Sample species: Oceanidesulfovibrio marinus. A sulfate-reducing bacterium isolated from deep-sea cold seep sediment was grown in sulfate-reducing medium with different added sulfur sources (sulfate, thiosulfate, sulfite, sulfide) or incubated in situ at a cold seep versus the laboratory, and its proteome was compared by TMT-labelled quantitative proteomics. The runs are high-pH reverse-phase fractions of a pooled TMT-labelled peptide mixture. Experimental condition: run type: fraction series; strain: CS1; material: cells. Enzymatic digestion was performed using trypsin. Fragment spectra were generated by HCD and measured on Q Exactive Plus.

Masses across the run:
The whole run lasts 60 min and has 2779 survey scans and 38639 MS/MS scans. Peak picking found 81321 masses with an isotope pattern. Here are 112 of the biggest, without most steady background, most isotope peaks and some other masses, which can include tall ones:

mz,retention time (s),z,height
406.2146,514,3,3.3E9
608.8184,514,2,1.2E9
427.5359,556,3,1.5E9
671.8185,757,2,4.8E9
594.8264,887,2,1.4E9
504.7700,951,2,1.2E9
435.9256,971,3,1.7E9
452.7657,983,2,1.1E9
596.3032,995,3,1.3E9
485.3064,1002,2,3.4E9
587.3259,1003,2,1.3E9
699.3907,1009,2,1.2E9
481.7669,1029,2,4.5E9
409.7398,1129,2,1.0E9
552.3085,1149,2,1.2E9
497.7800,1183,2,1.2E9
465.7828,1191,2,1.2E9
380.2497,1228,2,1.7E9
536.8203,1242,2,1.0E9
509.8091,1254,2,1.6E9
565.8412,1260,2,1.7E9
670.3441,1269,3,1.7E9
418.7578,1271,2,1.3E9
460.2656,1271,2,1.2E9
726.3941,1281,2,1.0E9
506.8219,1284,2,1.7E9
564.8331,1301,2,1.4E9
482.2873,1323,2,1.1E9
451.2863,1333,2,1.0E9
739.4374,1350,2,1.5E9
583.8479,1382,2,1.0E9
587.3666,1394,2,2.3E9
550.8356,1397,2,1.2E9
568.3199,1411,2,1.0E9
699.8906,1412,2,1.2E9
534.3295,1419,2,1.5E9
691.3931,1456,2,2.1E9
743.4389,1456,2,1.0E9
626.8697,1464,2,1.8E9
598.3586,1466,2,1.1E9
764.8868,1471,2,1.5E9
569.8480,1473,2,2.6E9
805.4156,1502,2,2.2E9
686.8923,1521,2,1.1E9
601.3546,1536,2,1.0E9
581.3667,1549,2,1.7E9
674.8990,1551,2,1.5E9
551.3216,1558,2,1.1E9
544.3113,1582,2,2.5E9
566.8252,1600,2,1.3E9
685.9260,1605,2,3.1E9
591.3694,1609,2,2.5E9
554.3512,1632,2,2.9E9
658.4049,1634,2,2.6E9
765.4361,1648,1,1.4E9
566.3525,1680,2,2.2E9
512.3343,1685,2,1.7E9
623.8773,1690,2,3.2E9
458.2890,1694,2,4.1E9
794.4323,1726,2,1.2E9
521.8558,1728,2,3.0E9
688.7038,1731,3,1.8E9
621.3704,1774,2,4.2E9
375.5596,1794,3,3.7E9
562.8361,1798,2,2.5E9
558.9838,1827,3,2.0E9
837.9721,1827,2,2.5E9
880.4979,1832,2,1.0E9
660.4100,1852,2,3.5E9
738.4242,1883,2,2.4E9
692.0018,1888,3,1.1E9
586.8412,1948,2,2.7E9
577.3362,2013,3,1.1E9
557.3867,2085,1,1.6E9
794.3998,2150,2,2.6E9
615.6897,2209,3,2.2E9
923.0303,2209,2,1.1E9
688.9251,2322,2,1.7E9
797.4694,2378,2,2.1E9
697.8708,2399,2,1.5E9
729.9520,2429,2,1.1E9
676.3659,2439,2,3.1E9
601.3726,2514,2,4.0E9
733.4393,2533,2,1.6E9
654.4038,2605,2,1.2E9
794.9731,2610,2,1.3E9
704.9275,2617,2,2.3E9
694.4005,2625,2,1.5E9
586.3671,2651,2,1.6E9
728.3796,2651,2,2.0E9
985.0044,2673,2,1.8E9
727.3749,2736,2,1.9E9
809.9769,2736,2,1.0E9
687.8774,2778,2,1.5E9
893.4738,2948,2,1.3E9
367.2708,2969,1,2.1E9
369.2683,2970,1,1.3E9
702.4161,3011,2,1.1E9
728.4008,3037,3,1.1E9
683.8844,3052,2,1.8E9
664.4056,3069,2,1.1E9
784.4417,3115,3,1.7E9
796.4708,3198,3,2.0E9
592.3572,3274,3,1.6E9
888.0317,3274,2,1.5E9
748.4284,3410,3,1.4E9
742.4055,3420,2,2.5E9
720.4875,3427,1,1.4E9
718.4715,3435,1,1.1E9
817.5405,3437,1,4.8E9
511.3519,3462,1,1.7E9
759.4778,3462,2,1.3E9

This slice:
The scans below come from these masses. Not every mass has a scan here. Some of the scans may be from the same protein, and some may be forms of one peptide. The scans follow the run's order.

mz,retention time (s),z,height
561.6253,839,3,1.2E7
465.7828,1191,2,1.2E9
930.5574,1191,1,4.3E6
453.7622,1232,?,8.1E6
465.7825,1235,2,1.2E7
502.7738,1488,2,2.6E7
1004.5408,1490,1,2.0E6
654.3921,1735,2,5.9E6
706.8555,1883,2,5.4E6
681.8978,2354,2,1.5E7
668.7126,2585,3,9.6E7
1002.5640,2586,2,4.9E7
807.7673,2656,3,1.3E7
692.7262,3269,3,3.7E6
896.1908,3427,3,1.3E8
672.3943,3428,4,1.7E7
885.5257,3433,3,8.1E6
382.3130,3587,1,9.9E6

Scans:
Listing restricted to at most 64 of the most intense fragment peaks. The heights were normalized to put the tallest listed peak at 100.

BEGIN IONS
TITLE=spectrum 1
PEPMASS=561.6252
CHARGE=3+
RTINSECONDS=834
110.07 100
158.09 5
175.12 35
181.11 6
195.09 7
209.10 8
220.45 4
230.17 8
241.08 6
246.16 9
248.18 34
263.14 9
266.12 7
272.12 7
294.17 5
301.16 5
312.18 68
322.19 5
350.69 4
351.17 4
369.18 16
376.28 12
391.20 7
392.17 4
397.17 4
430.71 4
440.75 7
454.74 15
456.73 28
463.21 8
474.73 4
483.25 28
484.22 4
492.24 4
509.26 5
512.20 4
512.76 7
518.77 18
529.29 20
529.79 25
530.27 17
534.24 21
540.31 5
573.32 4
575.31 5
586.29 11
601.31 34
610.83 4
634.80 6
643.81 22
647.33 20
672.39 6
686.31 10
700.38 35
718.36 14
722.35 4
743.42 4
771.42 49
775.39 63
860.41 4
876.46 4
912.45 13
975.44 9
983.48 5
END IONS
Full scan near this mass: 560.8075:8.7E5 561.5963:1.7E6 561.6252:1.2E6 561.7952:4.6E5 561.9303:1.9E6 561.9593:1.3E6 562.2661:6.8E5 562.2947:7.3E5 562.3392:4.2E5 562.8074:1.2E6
Shortlist:
* (tmt)-GNEAVAHGALAAGC(cam)R [99%]
From: 3-methyl-2-oxobutanoate dehydrogenase subunit VorB (vorB, A0A6P1ZL90)
Fragment assignments:
  110.07 immonium H
  158.09 y1-17
  175.12 y1
  181.11 internal-AH-28
  195.09 internal-HG
  209.10 internal-AH
  230.17 intact tag
  266.12 internal-AHG
  392.17 y3
  454.74 b7^2
  456.73 y9^2
  463.21 y4
  483.25 b8^2
  492.24 y10^2
  518.77 b9^2
  530.27 b3
  534.24 y5
  573.32 a4
  575.31 b10^2
  601.31 b4
  610.83 b11^2
  647.33 y6
  672.39 a5
  700.38 b5
  718.36 y7
  743.42 a6
  771.42 b6
  775.39 y8
  912.45 y9
  983.48 y10

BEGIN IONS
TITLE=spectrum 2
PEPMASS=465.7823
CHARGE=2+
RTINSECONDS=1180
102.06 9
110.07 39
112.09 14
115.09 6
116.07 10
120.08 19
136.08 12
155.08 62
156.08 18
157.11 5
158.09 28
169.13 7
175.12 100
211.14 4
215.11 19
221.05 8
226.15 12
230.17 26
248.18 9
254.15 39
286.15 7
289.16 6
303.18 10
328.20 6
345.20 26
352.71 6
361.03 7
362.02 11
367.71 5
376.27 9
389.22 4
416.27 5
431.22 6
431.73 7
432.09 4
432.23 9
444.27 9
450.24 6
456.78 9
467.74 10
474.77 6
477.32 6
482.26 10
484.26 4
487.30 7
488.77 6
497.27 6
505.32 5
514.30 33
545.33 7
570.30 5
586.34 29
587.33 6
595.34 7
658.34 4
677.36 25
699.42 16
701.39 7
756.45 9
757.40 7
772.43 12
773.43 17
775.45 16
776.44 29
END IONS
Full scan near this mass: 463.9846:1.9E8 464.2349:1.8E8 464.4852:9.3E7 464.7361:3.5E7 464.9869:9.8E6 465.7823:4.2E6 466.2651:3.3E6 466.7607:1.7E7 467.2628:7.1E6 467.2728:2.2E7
Shortlist:
* (tmt)-DVAALGR [98%]
From: 3-dehydroquinate synthase II family protein (E8L03_13390, A0ABX6NH31)
Fragment assignments:
  112.09 immonium R-17
  157.11 y1-18
  158.09 y1-17
  175.12 y1
  215.11 y2-17
  230.17 intact tag
  328.20 y3-17
  345.20 b1
  416.27 y4
  444.27 b2
  456.78 precursor-18^2
  487.30 y5
  586.34 b4
  699.42 b5
  756.45 b6

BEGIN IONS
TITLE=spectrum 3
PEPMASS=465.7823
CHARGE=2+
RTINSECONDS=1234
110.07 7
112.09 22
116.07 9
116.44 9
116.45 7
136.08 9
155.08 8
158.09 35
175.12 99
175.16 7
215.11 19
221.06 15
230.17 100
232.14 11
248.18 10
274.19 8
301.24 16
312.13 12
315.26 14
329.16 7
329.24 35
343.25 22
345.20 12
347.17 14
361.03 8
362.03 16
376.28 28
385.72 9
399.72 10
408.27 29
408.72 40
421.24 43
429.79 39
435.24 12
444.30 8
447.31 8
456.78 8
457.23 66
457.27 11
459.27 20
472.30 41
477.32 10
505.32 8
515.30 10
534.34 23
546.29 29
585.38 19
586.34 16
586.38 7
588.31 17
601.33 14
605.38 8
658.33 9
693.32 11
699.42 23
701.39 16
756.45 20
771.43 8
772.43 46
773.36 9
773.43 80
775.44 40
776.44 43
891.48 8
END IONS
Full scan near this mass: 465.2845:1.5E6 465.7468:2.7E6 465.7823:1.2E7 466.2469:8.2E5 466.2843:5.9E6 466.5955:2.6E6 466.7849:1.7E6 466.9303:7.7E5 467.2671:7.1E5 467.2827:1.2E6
The same precursor as scan 2. Recurring here: that scan's b1, b4, b5, b6 and y1.
Shortlist:
* (tmt)-DVAALGR [95%]
From: 3-dehydroquinate synthase II family protein (E8L03_13390, A0ABX6NH31)
Fragment assignments:
  112.09 immonium R-17
  158.09 y1-17
  175.12 y1
  215.11 y2-17
  230.17 intact tag
  232.14 y2
  345.20 b1
  456.78 precursor-18^2
  457.27 precursor-17^2
  515.30 b3
  586.34 b4
  699.42 b5
  756.45 b6
Apparently also in the isolation window: (tmt)-AMNM(ox)VASAK(tmt), 3+, precursor 466.26. Ions: y1 376.28, y2 447.31, y3 534.34, b3 546.29, y4 605.38, b4 693.32

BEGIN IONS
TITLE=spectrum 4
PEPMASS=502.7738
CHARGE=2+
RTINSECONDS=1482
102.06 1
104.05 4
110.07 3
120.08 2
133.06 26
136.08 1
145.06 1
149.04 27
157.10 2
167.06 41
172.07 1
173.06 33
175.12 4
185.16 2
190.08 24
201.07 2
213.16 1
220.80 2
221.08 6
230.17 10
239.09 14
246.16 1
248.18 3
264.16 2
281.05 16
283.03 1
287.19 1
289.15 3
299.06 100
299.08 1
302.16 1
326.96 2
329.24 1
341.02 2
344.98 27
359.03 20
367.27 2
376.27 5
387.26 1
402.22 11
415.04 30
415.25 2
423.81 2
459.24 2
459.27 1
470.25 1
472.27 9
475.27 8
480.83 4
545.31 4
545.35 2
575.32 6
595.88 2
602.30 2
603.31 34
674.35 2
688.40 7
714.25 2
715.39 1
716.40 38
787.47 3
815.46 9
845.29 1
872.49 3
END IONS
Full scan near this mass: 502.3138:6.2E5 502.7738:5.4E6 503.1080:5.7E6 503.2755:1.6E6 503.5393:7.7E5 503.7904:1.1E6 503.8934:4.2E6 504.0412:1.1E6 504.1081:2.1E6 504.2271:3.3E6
Shortlist:
* (tmt)-GQGMLVGN [99%]
From: 3-dehydroquinate synthase II family protein (E8L03_13390, A0ABX6NH31)
Fragment assignments:
  104.05 immonium M
  133.06 y1
  172.07 y2-18
  173.06 y2-17
  190.08 y2
  230.17 intact tag
  287.19 b1
  289.15 y3
  415.25 b2
  472.27 b3
  575.32 a4
  603.31 b4
  688.40 a5
  716.40 b5
  787.47 a6
  815.46 b6
  872.49 b7

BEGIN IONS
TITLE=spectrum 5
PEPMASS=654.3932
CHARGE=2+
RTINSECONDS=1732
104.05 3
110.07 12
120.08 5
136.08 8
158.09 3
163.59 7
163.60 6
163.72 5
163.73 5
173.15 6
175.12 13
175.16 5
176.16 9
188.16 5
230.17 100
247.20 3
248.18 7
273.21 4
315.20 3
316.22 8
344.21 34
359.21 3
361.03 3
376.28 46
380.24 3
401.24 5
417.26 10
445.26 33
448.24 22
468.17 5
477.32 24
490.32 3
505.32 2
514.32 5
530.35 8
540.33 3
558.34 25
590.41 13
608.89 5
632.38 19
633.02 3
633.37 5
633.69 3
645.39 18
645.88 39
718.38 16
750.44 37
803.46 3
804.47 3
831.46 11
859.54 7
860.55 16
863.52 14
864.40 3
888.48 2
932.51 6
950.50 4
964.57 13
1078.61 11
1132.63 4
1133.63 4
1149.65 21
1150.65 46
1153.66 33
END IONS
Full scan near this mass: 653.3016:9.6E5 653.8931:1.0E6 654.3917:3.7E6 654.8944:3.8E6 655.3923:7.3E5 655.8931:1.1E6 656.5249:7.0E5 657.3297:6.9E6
Shortlist:
* (tmt)-NTIC(cam)LTK(tmt) [99%]
From: Carbamoyltransferase (hypF, A0ABX6NK27)
Fragment assignments:
  230.17 intact tag
  316.22 a1
  344.21 b1
  376.28 y1
  417.26 a2
  445.26 b2
  477.32 y2
  530.35 a3
  540.33 b3-18
  558.34 b3
  590.41 y3
  645.39 precursor-18^2
  645.88 precursor-17^2
  718.38 b4
  750.44 y4
  803.46 a5
  831.46 b5
  863.52 y5
  932.51 b6
  964.57 y6

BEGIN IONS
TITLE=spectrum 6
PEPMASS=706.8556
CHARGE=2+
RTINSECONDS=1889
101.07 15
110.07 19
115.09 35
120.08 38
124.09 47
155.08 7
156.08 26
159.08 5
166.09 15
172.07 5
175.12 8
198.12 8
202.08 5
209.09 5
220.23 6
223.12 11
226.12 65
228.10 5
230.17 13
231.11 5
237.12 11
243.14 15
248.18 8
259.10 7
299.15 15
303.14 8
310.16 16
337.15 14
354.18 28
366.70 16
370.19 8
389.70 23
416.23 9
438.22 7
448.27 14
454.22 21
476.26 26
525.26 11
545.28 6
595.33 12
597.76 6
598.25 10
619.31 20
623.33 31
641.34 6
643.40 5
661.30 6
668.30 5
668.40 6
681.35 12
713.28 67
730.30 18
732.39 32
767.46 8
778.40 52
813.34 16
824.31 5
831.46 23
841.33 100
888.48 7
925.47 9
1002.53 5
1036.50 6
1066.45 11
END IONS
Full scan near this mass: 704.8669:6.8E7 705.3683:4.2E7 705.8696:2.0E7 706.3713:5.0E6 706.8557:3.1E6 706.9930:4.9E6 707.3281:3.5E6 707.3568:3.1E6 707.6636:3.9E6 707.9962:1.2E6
Shortlist:
* (tmt)-GQGM(ox)LVGNSSAF [90%]
From: 3-dehydroquinate synthase II family protein (E8L03_13390, A0ABX6NH31)
Fragment assignments:
  101.07 immonium Q
  120.08 immonium F
  166.09 y1
  230.17 intact tag
  237.12 y2
  619.31 b4
  668.40 b5-64
  732.39 b5
  767.46 b6-64
  831.46 b6
  888.48 b7
  1002.53 b8

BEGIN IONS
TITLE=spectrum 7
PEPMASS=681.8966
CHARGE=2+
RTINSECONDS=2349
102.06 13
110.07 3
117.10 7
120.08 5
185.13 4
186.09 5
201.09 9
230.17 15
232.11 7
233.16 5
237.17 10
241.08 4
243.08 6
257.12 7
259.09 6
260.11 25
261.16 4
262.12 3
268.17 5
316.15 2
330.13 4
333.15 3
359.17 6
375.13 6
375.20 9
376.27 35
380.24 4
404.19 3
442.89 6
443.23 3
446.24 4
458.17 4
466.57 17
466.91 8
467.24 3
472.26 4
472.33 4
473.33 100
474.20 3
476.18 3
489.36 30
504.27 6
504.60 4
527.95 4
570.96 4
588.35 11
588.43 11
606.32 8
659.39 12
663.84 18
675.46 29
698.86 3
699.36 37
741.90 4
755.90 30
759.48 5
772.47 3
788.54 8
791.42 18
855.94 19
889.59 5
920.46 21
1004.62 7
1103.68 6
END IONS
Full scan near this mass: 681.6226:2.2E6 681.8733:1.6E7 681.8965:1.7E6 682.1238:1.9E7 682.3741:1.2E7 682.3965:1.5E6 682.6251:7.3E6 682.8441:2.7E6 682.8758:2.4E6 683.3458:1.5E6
Shortlist:
* VC(cam)VDTLSVLK(tmt) [99%]
From: 3-dehydroquinate synthase II family protein (E8L03_13390, A0ABX6NH31)
Fragment assignments:
  230.17 intact tag
  232.11 a2
  260.11 b2
  316.15 internal-VDT
  359.17 b3
  375.13 internal-C(cam)VD
  376.27 y1
  474.20 b4
  476.18 internal-C(cam)VDT
  489.36 y2
  588.43 y3
  675.46 y4
  788.54 y5
  889.59 y6
  1004.62 y7
  1103.68 y8

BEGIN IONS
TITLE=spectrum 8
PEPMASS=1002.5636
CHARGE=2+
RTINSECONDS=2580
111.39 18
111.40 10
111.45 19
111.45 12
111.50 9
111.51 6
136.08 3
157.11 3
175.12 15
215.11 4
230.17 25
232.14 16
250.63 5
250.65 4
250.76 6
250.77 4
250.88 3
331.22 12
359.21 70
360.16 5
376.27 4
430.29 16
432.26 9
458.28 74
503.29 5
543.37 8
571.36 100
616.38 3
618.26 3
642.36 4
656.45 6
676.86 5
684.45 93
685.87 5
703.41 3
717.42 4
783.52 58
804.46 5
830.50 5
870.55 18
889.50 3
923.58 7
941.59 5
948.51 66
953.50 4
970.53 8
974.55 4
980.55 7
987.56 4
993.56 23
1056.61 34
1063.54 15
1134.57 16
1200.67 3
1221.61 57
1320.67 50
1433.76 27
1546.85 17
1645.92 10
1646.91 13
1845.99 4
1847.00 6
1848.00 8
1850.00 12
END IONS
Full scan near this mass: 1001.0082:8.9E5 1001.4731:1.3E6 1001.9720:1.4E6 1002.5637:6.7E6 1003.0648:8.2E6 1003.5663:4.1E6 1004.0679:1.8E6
Shortlist:
* (tmt)-EVLIVSADGSTSLATVGR [99%]
From: 3-dehydroquinate synthase II family protein (E8L03_13390, A0ABX6NH31)
Fragment assignments:
  157.11 y1-18
  175.12 y1
  215.11 y2-17
  230.17 intact tag
  232.14 y2
  331.22 a1
  359.21 b1
  430.29 a2
  432.26 y4
  458.28 b2
  503.29 y5
  543.37 a3
  571.36 b3
  616.38 y6
  656.45 a4
  684.45 b4
  703.41 y7
  783.52 b5
  804.46 y8
  870.55 b6
  923.58 b7-18
  941.59 b7
  948.51 y10
  993.56 precursor-18^2
  1056.61 b8
  1063.54 y11
  1134.57 y12
  1200.67 b10
  1221.61 y13
  1320.67 y14
  1433.76 y15
  1546.85 y16
  1645.92 y17
  1646.91 y17 iso1

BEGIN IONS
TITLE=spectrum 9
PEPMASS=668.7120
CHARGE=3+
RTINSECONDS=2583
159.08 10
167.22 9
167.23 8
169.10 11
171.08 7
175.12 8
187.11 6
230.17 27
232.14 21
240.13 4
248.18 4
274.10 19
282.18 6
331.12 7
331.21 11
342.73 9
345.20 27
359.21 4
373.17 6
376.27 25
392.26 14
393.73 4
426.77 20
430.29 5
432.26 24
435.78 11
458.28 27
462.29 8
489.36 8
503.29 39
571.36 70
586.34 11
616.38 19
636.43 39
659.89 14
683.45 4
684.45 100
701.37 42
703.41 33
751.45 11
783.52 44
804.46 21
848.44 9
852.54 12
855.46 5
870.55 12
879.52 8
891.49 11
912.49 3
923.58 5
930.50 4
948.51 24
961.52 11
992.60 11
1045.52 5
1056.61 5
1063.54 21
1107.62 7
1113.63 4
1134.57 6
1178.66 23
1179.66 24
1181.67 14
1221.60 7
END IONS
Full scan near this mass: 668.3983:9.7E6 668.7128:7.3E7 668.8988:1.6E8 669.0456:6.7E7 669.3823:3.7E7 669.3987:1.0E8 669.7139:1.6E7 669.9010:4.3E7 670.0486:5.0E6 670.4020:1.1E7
The same neutral mass as scan 8, in a different charge state and at about the same time. Recurring here: that scan's y5, y6, y7, y8, y10, y11, y12 and y13.
Shortlist:
* (tmt)-EVLIVSADGSTSLATVGR [99%]
From: 3-dehydroquinate synthase II family protein (E8L03_13390, A0ABX6NH31)
Fragment assignments:
  159.08 internal-SA
  169.10 internal-VS-18
  175.12 y1
  187.11 internal-VS
  230.17 intact tag
  232.14 y2
  274.10 internal-SAD
  331.12 internal-SADG
  331.21 y3
  359.21 b1
  373.17 internal-VSAD
  393.73 y8-18^2
  430.29 a2
  432.26 y4
  458.28 b2
  503.29 y5
  571.36 b3
  616.38 y6
  684.45 b4
  703.41 y7
  783.52 b5
  804.46 y8
  852.54 b6-18
  870.55 b6
  891.49 y9
  923.58 b7-18
  930.50 y10-18
  948.51 y10
  1045.52 y11-18
  1056.61 b8
  1063.54 y11
  1113.63 b9
  1134.57 y12
  1221.60 y13
Apparently also in the isolation window: (tmt)-DLQDFIK(tmt), 2+, precursor 668.90. Ions: y1 376.27, y2 489.36, b3 586.34, y3 636.43, b4 701.37, y4 751.45, b5 848.44, y5 879.52, b6 961.52, y6 992.60

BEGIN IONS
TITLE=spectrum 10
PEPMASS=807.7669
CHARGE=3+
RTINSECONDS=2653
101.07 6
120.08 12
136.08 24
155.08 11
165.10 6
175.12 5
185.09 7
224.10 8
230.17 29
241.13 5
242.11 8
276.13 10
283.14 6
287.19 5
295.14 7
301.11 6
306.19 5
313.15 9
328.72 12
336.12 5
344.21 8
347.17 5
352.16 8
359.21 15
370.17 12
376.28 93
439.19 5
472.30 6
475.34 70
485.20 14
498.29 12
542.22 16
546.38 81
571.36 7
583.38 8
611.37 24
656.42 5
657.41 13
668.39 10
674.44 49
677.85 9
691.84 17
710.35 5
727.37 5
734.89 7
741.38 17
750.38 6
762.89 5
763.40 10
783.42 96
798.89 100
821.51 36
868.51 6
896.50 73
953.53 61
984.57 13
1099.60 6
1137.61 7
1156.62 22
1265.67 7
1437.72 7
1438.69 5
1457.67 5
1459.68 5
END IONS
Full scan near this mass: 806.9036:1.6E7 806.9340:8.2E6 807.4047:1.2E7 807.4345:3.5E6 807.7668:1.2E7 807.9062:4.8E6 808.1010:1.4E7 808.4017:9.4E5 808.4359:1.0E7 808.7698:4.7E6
Shortlist:
* (tmt)-GGPGLGDIGPSQGDYFQAVK(tmt) [99%]
From: 3-methyl-2-oxobutanoate dehydrogenase subunit VorB (vorB, A0A6P1ZL90)
Fragment assignments:
  101.07 immonium Q
  120.08 immonium F
  136.08 immonium Y
  155.08 internal-GP
  185.09 internal-PS
  224.10 internal-GPS-18
  230.17 intact tag
  242.11 internal-GPS
  276.13 internal-FQ
  287.19 b1
  295.14 internal-PSQ-18
  301.11 internal-QGD
  313.15 internal-PSQ
  336.12 internal-GDY
  344.21 b2
  347.17 internal-FQA
  370.17 internal-GPSQ
  376.28 y1
  475.34 y2
  485.20 internal-PSQGD
  498.29 b4
  546.38 y3
  583.38 a5
  611.37 b5
  657.41 y4-17
  668.39 b6
  674.44 y4
  677.85 y10-17^2
  734.89 y11^2
  763.40 y12^2
  783.42 b7
  821.51 y5
  868.51 a8
  896.50 b8
  953.53 b9
  984.57 y6
  1099.60 y7
  1137.61 b11
  1156.62 y8
  1265.67 b12
  1437.72 b14

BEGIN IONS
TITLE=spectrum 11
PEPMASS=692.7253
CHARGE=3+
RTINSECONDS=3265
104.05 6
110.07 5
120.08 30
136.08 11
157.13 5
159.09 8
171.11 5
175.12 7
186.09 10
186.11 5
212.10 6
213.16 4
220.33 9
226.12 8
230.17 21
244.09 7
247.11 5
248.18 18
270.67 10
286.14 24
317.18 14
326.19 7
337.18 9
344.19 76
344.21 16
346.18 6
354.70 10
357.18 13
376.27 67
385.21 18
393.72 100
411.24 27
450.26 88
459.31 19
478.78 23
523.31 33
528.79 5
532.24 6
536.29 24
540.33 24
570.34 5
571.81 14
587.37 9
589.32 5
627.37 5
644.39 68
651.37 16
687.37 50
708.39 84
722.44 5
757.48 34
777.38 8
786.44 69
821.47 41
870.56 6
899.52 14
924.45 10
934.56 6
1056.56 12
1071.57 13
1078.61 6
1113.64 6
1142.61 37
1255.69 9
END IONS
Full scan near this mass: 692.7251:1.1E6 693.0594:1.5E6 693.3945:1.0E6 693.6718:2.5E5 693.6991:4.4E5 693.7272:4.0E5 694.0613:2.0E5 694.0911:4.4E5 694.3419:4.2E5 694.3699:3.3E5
Shortlist:
* (tmt)-NPVM(ox)VLGDAILGQM(ox)K(tmt) [99%]
From: 3-methyl-2-oxobutanoate dehydrogenase subunit VorB (vorB, A0A6P1ZL90)
Fragment assignments:
  104.05 immonium M
  171.11 internal-LG
  186.09 internal-GQ
  213.16 internal-VL
  230.17 intact tag
  244.09 internal-GDA
  247.11 internal-VM(ox)
  286.14 internal-LGD
  326.19 y3^2
  344.21 b1
  346.18 y4-17^2
  354.70 y4^2
  357.18 internal-LGDA
  376.27 y1
  385.21 internal-VLGD
  411.24 y5^2
  459.31 y2-64
  523.31 y2
  540.33 b3
  587.37 y3-64
  589.32 y9^2
  644.39 y4-64
  651.37 y3
  687.37 b4
  708.39 y4
  722.44 b5-64
  757.48 y5-64
  786.44 b5
  821.47 y5
  870.56 y6-64
  899.52 b6
  934.56 y6
  1071.57 b8
  1078.61 b9-64
  1113.64 y9-64
  1142.61 b9
  1255.69 b10

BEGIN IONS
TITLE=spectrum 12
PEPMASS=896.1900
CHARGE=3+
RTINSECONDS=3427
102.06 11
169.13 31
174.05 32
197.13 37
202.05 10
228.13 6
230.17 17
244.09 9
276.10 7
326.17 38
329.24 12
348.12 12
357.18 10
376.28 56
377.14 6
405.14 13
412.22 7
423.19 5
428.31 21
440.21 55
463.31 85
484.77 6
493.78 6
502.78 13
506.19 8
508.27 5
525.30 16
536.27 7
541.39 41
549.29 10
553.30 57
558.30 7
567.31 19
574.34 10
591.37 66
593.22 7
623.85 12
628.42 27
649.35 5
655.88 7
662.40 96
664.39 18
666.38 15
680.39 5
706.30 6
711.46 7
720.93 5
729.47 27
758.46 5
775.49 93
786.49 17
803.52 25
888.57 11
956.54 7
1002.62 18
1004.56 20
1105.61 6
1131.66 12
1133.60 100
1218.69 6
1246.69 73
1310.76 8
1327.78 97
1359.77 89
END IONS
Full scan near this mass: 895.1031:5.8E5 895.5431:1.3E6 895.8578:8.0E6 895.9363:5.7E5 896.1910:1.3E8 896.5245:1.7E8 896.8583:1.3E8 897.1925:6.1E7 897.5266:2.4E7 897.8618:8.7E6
Shortlist:
* (tmt)-VVLSTGW(diox)EIIPVENILAQSK(tmt) [90%]
From: 3-dehydroquinate synthase II family protein (E8L03_13390, A0ABX6NH31)
Fragment assignments:
  102.06 immonium E
  169.13 internal-PV-28
  197.13 internal-PV
  228.13 internal-NI
  230.17 intact tag
  244.09 internal-EN
  276.10 internal-GW(diox)
  326.17 internal-PVE
  329.24 b1
  348.12 internal-W(diox)E
  357.18 internal-ENI
  376.28 y1
  377.14 internal-TGW(diox)
  405.14 internal-GW(diox)E
  428.31 b2
  440.21 internal-PVEN
  463.31 y2
  506.19 internal-TGW(diox)E
  541.39 b3
  553.30 internal-PVENI
  574.34 y3-17
  591.37 y3
  628.42 b4
  655.88 y10-17^2
  662.40 y4
  664.39 y10^2
  666.38 internal-PVENIL
  711.46 b5-18
  720.93 y11^2
  729.47 b5
  758.46 y5-17
  775.49 y5
  786.49 b6
  888.57 y6
  1002.62 y7
  1004.56 b7
  1105.61 a8
  1131.66 y8
  1133.60 b8
  1218.69 a9
  1246.69 b9
  1310.76 y10-17
  1327.78 y10
  1359.77 b10

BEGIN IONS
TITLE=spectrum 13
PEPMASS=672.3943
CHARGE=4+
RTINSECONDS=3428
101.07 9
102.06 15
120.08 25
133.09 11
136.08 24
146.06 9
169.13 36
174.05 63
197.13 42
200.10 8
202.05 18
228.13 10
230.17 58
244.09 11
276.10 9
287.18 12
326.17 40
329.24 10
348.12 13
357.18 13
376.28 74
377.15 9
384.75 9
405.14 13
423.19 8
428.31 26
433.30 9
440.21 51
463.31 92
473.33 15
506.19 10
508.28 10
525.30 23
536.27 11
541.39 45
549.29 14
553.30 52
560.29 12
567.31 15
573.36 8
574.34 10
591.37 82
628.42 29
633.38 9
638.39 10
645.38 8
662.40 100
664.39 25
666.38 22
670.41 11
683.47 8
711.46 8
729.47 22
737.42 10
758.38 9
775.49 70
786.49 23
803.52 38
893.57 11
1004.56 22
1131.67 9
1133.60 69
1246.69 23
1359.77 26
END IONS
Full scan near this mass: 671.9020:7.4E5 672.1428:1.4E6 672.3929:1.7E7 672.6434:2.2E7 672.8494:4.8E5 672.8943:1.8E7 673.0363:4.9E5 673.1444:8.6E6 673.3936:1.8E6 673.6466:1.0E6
Same neutral mass as scan 12, at another charge and at about the same time. Shared peaks include scan 12's b10, y1, y2, y3, y4, y5, y8 and y10^2.
Shortlist:
* (tmt)-VVLSTGW(diox)EIIPVENILAQSK(tmt) [90%]
From: 3-dehydroquinate synthase II family protein (E8L03_13390, A0ABX6NH31)
Fragment assignments:
  101.07 immonium Q
  102.06 immonium E
  169.13 internal-PV-28
  197.13 internal-PV
  200.10 internal-AQ
  228.13 internal-NI
  230.17 intact tag
  244.09 internal-EN
  276.10 internal-GW(diox)
  287.18 y3-18^2
  326.17 internal-PVE
  329.24 b1
  348.12 internal-W(diox)E
  357.18 internal-ENI
  376.28 y1
  377.15 internal-TGW(diox)
  405.14 internal-GW(diox)E
  428.31 b2
  440.21 internal-PVEN
  463.31 y2
  506.19 internal-TGW(diox)E
  541.39 b3
  553.30 internal-PVENI
  573.36 y3-18
  574.34 y3-17
  591.37 y3
  628.42 b4
  645.38 y4-17
  662.40 y4
  664.39 y10^2
  666.38 internal-PVENIL
  711.46 b5-18
  729.47 b5
  775.49 y5
  786.49 b6
  1004.56 b7
  1131.67 y8
  1133.60 b8
  1246.69 b9
  1359.77 b10

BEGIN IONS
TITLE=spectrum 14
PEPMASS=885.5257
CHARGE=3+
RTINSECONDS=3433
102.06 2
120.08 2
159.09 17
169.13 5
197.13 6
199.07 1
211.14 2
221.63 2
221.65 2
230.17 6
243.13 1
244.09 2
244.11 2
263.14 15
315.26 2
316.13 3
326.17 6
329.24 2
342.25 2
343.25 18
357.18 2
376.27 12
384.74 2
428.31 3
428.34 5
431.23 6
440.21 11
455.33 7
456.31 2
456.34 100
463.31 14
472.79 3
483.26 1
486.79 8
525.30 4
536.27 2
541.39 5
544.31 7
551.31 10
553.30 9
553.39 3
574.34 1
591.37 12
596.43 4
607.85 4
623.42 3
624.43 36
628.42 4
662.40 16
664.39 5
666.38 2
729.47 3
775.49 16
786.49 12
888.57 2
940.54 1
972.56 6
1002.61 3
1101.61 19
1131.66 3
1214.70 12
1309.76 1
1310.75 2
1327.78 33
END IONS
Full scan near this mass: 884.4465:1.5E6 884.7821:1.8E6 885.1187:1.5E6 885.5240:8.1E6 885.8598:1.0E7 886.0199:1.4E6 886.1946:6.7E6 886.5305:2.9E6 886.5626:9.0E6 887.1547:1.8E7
Relative to scan 13, the neutral mass is about 31.99 Da lighter. The peaks in common include that scan's b6, y1, y2, y3, y4, y5, y8 and y10^2. Shifted by that mass: scan 13's b7 to 972.56, b8 to 1101.61, b9 to 1214.70, b10 to 1327.78.
Shortlist:
* (tmt)-VVLSTGWEIIPVENILAQSK(tmt) [99%]
From: 3-dehydroquinate synthase II family protein (E8L03_13390, A0ABX6NH31)
Fragment assignments:
  102.06 immonium E
  159.09 immonium W
  230.17 intact tag
  326.17 internal-PVE
  329.24 b1
  357.18 internal-ENI
  376.27 y1
  428.31 b2
  440.21 internal-PVEN
  463.31 y2
  541.39 b3
  553.30 internal-PVENI
  574.34 y3-17
  591.37 y3
  628.42 b4
  662.40 y4
  664.39 y10^2
  666.38 internal-PVENIL
  729.47 b5
  775.49 y5
  786.49 b6
  888.57 y6
  972.56 b7
  1002.61 y7
  1101.61 b8
  1131.66 y8
  1214.70 b9
  1309.76 b10-18
  1310.75 y10-17
  1327.78 b10

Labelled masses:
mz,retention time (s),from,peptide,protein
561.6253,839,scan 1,(tmt)-GNEAVAHGALAAGC(cam)R,vorB
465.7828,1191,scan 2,(tmt)-DVAALGR,3-dehydroquinate synthase II family protein (A0ABX6NH31)
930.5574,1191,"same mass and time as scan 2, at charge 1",(tmt)-DVAALGR,3-dehydroquinate synthase II family protein (A0ABX6NH31)
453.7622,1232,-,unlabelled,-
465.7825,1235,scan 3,(tmt)-DVAALGR,3-dehydroquinate synthase II family protein (A0ABX6NH31)
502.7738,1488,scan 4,(tmt)-GQGMLVGN,3-dehydroquinate synthase II family protein (A0ABX6NH31)
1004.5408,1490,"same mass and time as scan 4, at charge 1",(tmt)-GQGMLVGN,3-dehydroquinate synthase II family protein (A0ABX6NH31)
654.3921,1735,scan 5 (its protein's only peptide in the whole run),(tmt)-NTIC(cam)LTK(tmt),hypF (rests on one peptide)
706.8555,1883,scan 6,(tmt)-GQGM(ox)LVGNSSAF,3-dehydroquinate synthase II family protein (A0ABX6NH31)
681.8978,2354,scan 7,VC(cam)VDTLSVLK(tmt),3-dehydroquinate synthase II family protein (A0ABX6NH31)
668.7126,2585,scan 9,(tmt)-EVLIVSADGSTSLATVGR,3-dehydroquinate synthase II family protein (A0ABX6NH31)
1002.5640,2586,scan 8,(tmt)-EVLIVSADGSTSLATVGR,3-dehydroquinate synthase II family protein (A0ABX6NH31)
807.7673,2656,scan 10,(tmt)-GGPGLGDIGPSQGDYFQAVK(tmt),vorB
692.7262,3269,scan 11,(tmt)-NPVM(ox)VLGDAILGQM(ox)K(tmt),vorB
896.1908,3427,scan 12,(tmt)-VVLSTGW(diox)EIIPVENILAQSK(tmt),3-dehydroquinate synthase II family protein (A0ABX6NH31)
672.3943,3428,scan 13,(tmt)-VVLSTGW(diox)EIIPVENILAQSK(tmt),3-dehydroquinate synthase II family protein (A0ABX6NH31)
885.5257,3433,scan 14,(tmt)-VVLSTGWEIIPVENILAQSK(tmt),3-dehydroquinate synthase II family protein (A0ABX6NH31)
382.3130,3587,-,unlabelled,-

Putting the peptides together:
- Scans 1, 10 and 11: 3 peptides of 3-methyl-2-oxobutanoate dehydrogenase subunit VorB (vorB, A0A6P1ZL90). These scans cover residues 14-28, 113-132 and 168-182 of its 362 residues.
- Scans 2, 3, 4, 6, 7, 8, 9, 12, 13 and 14: 6 peptides of 3-dehydroquinate synthase II family protein (E8L03_13390, A0ABX6NH31). These scans cover residues 36-42, 75-94, 163-172, 174-185 and 233-250 of its 324 residues.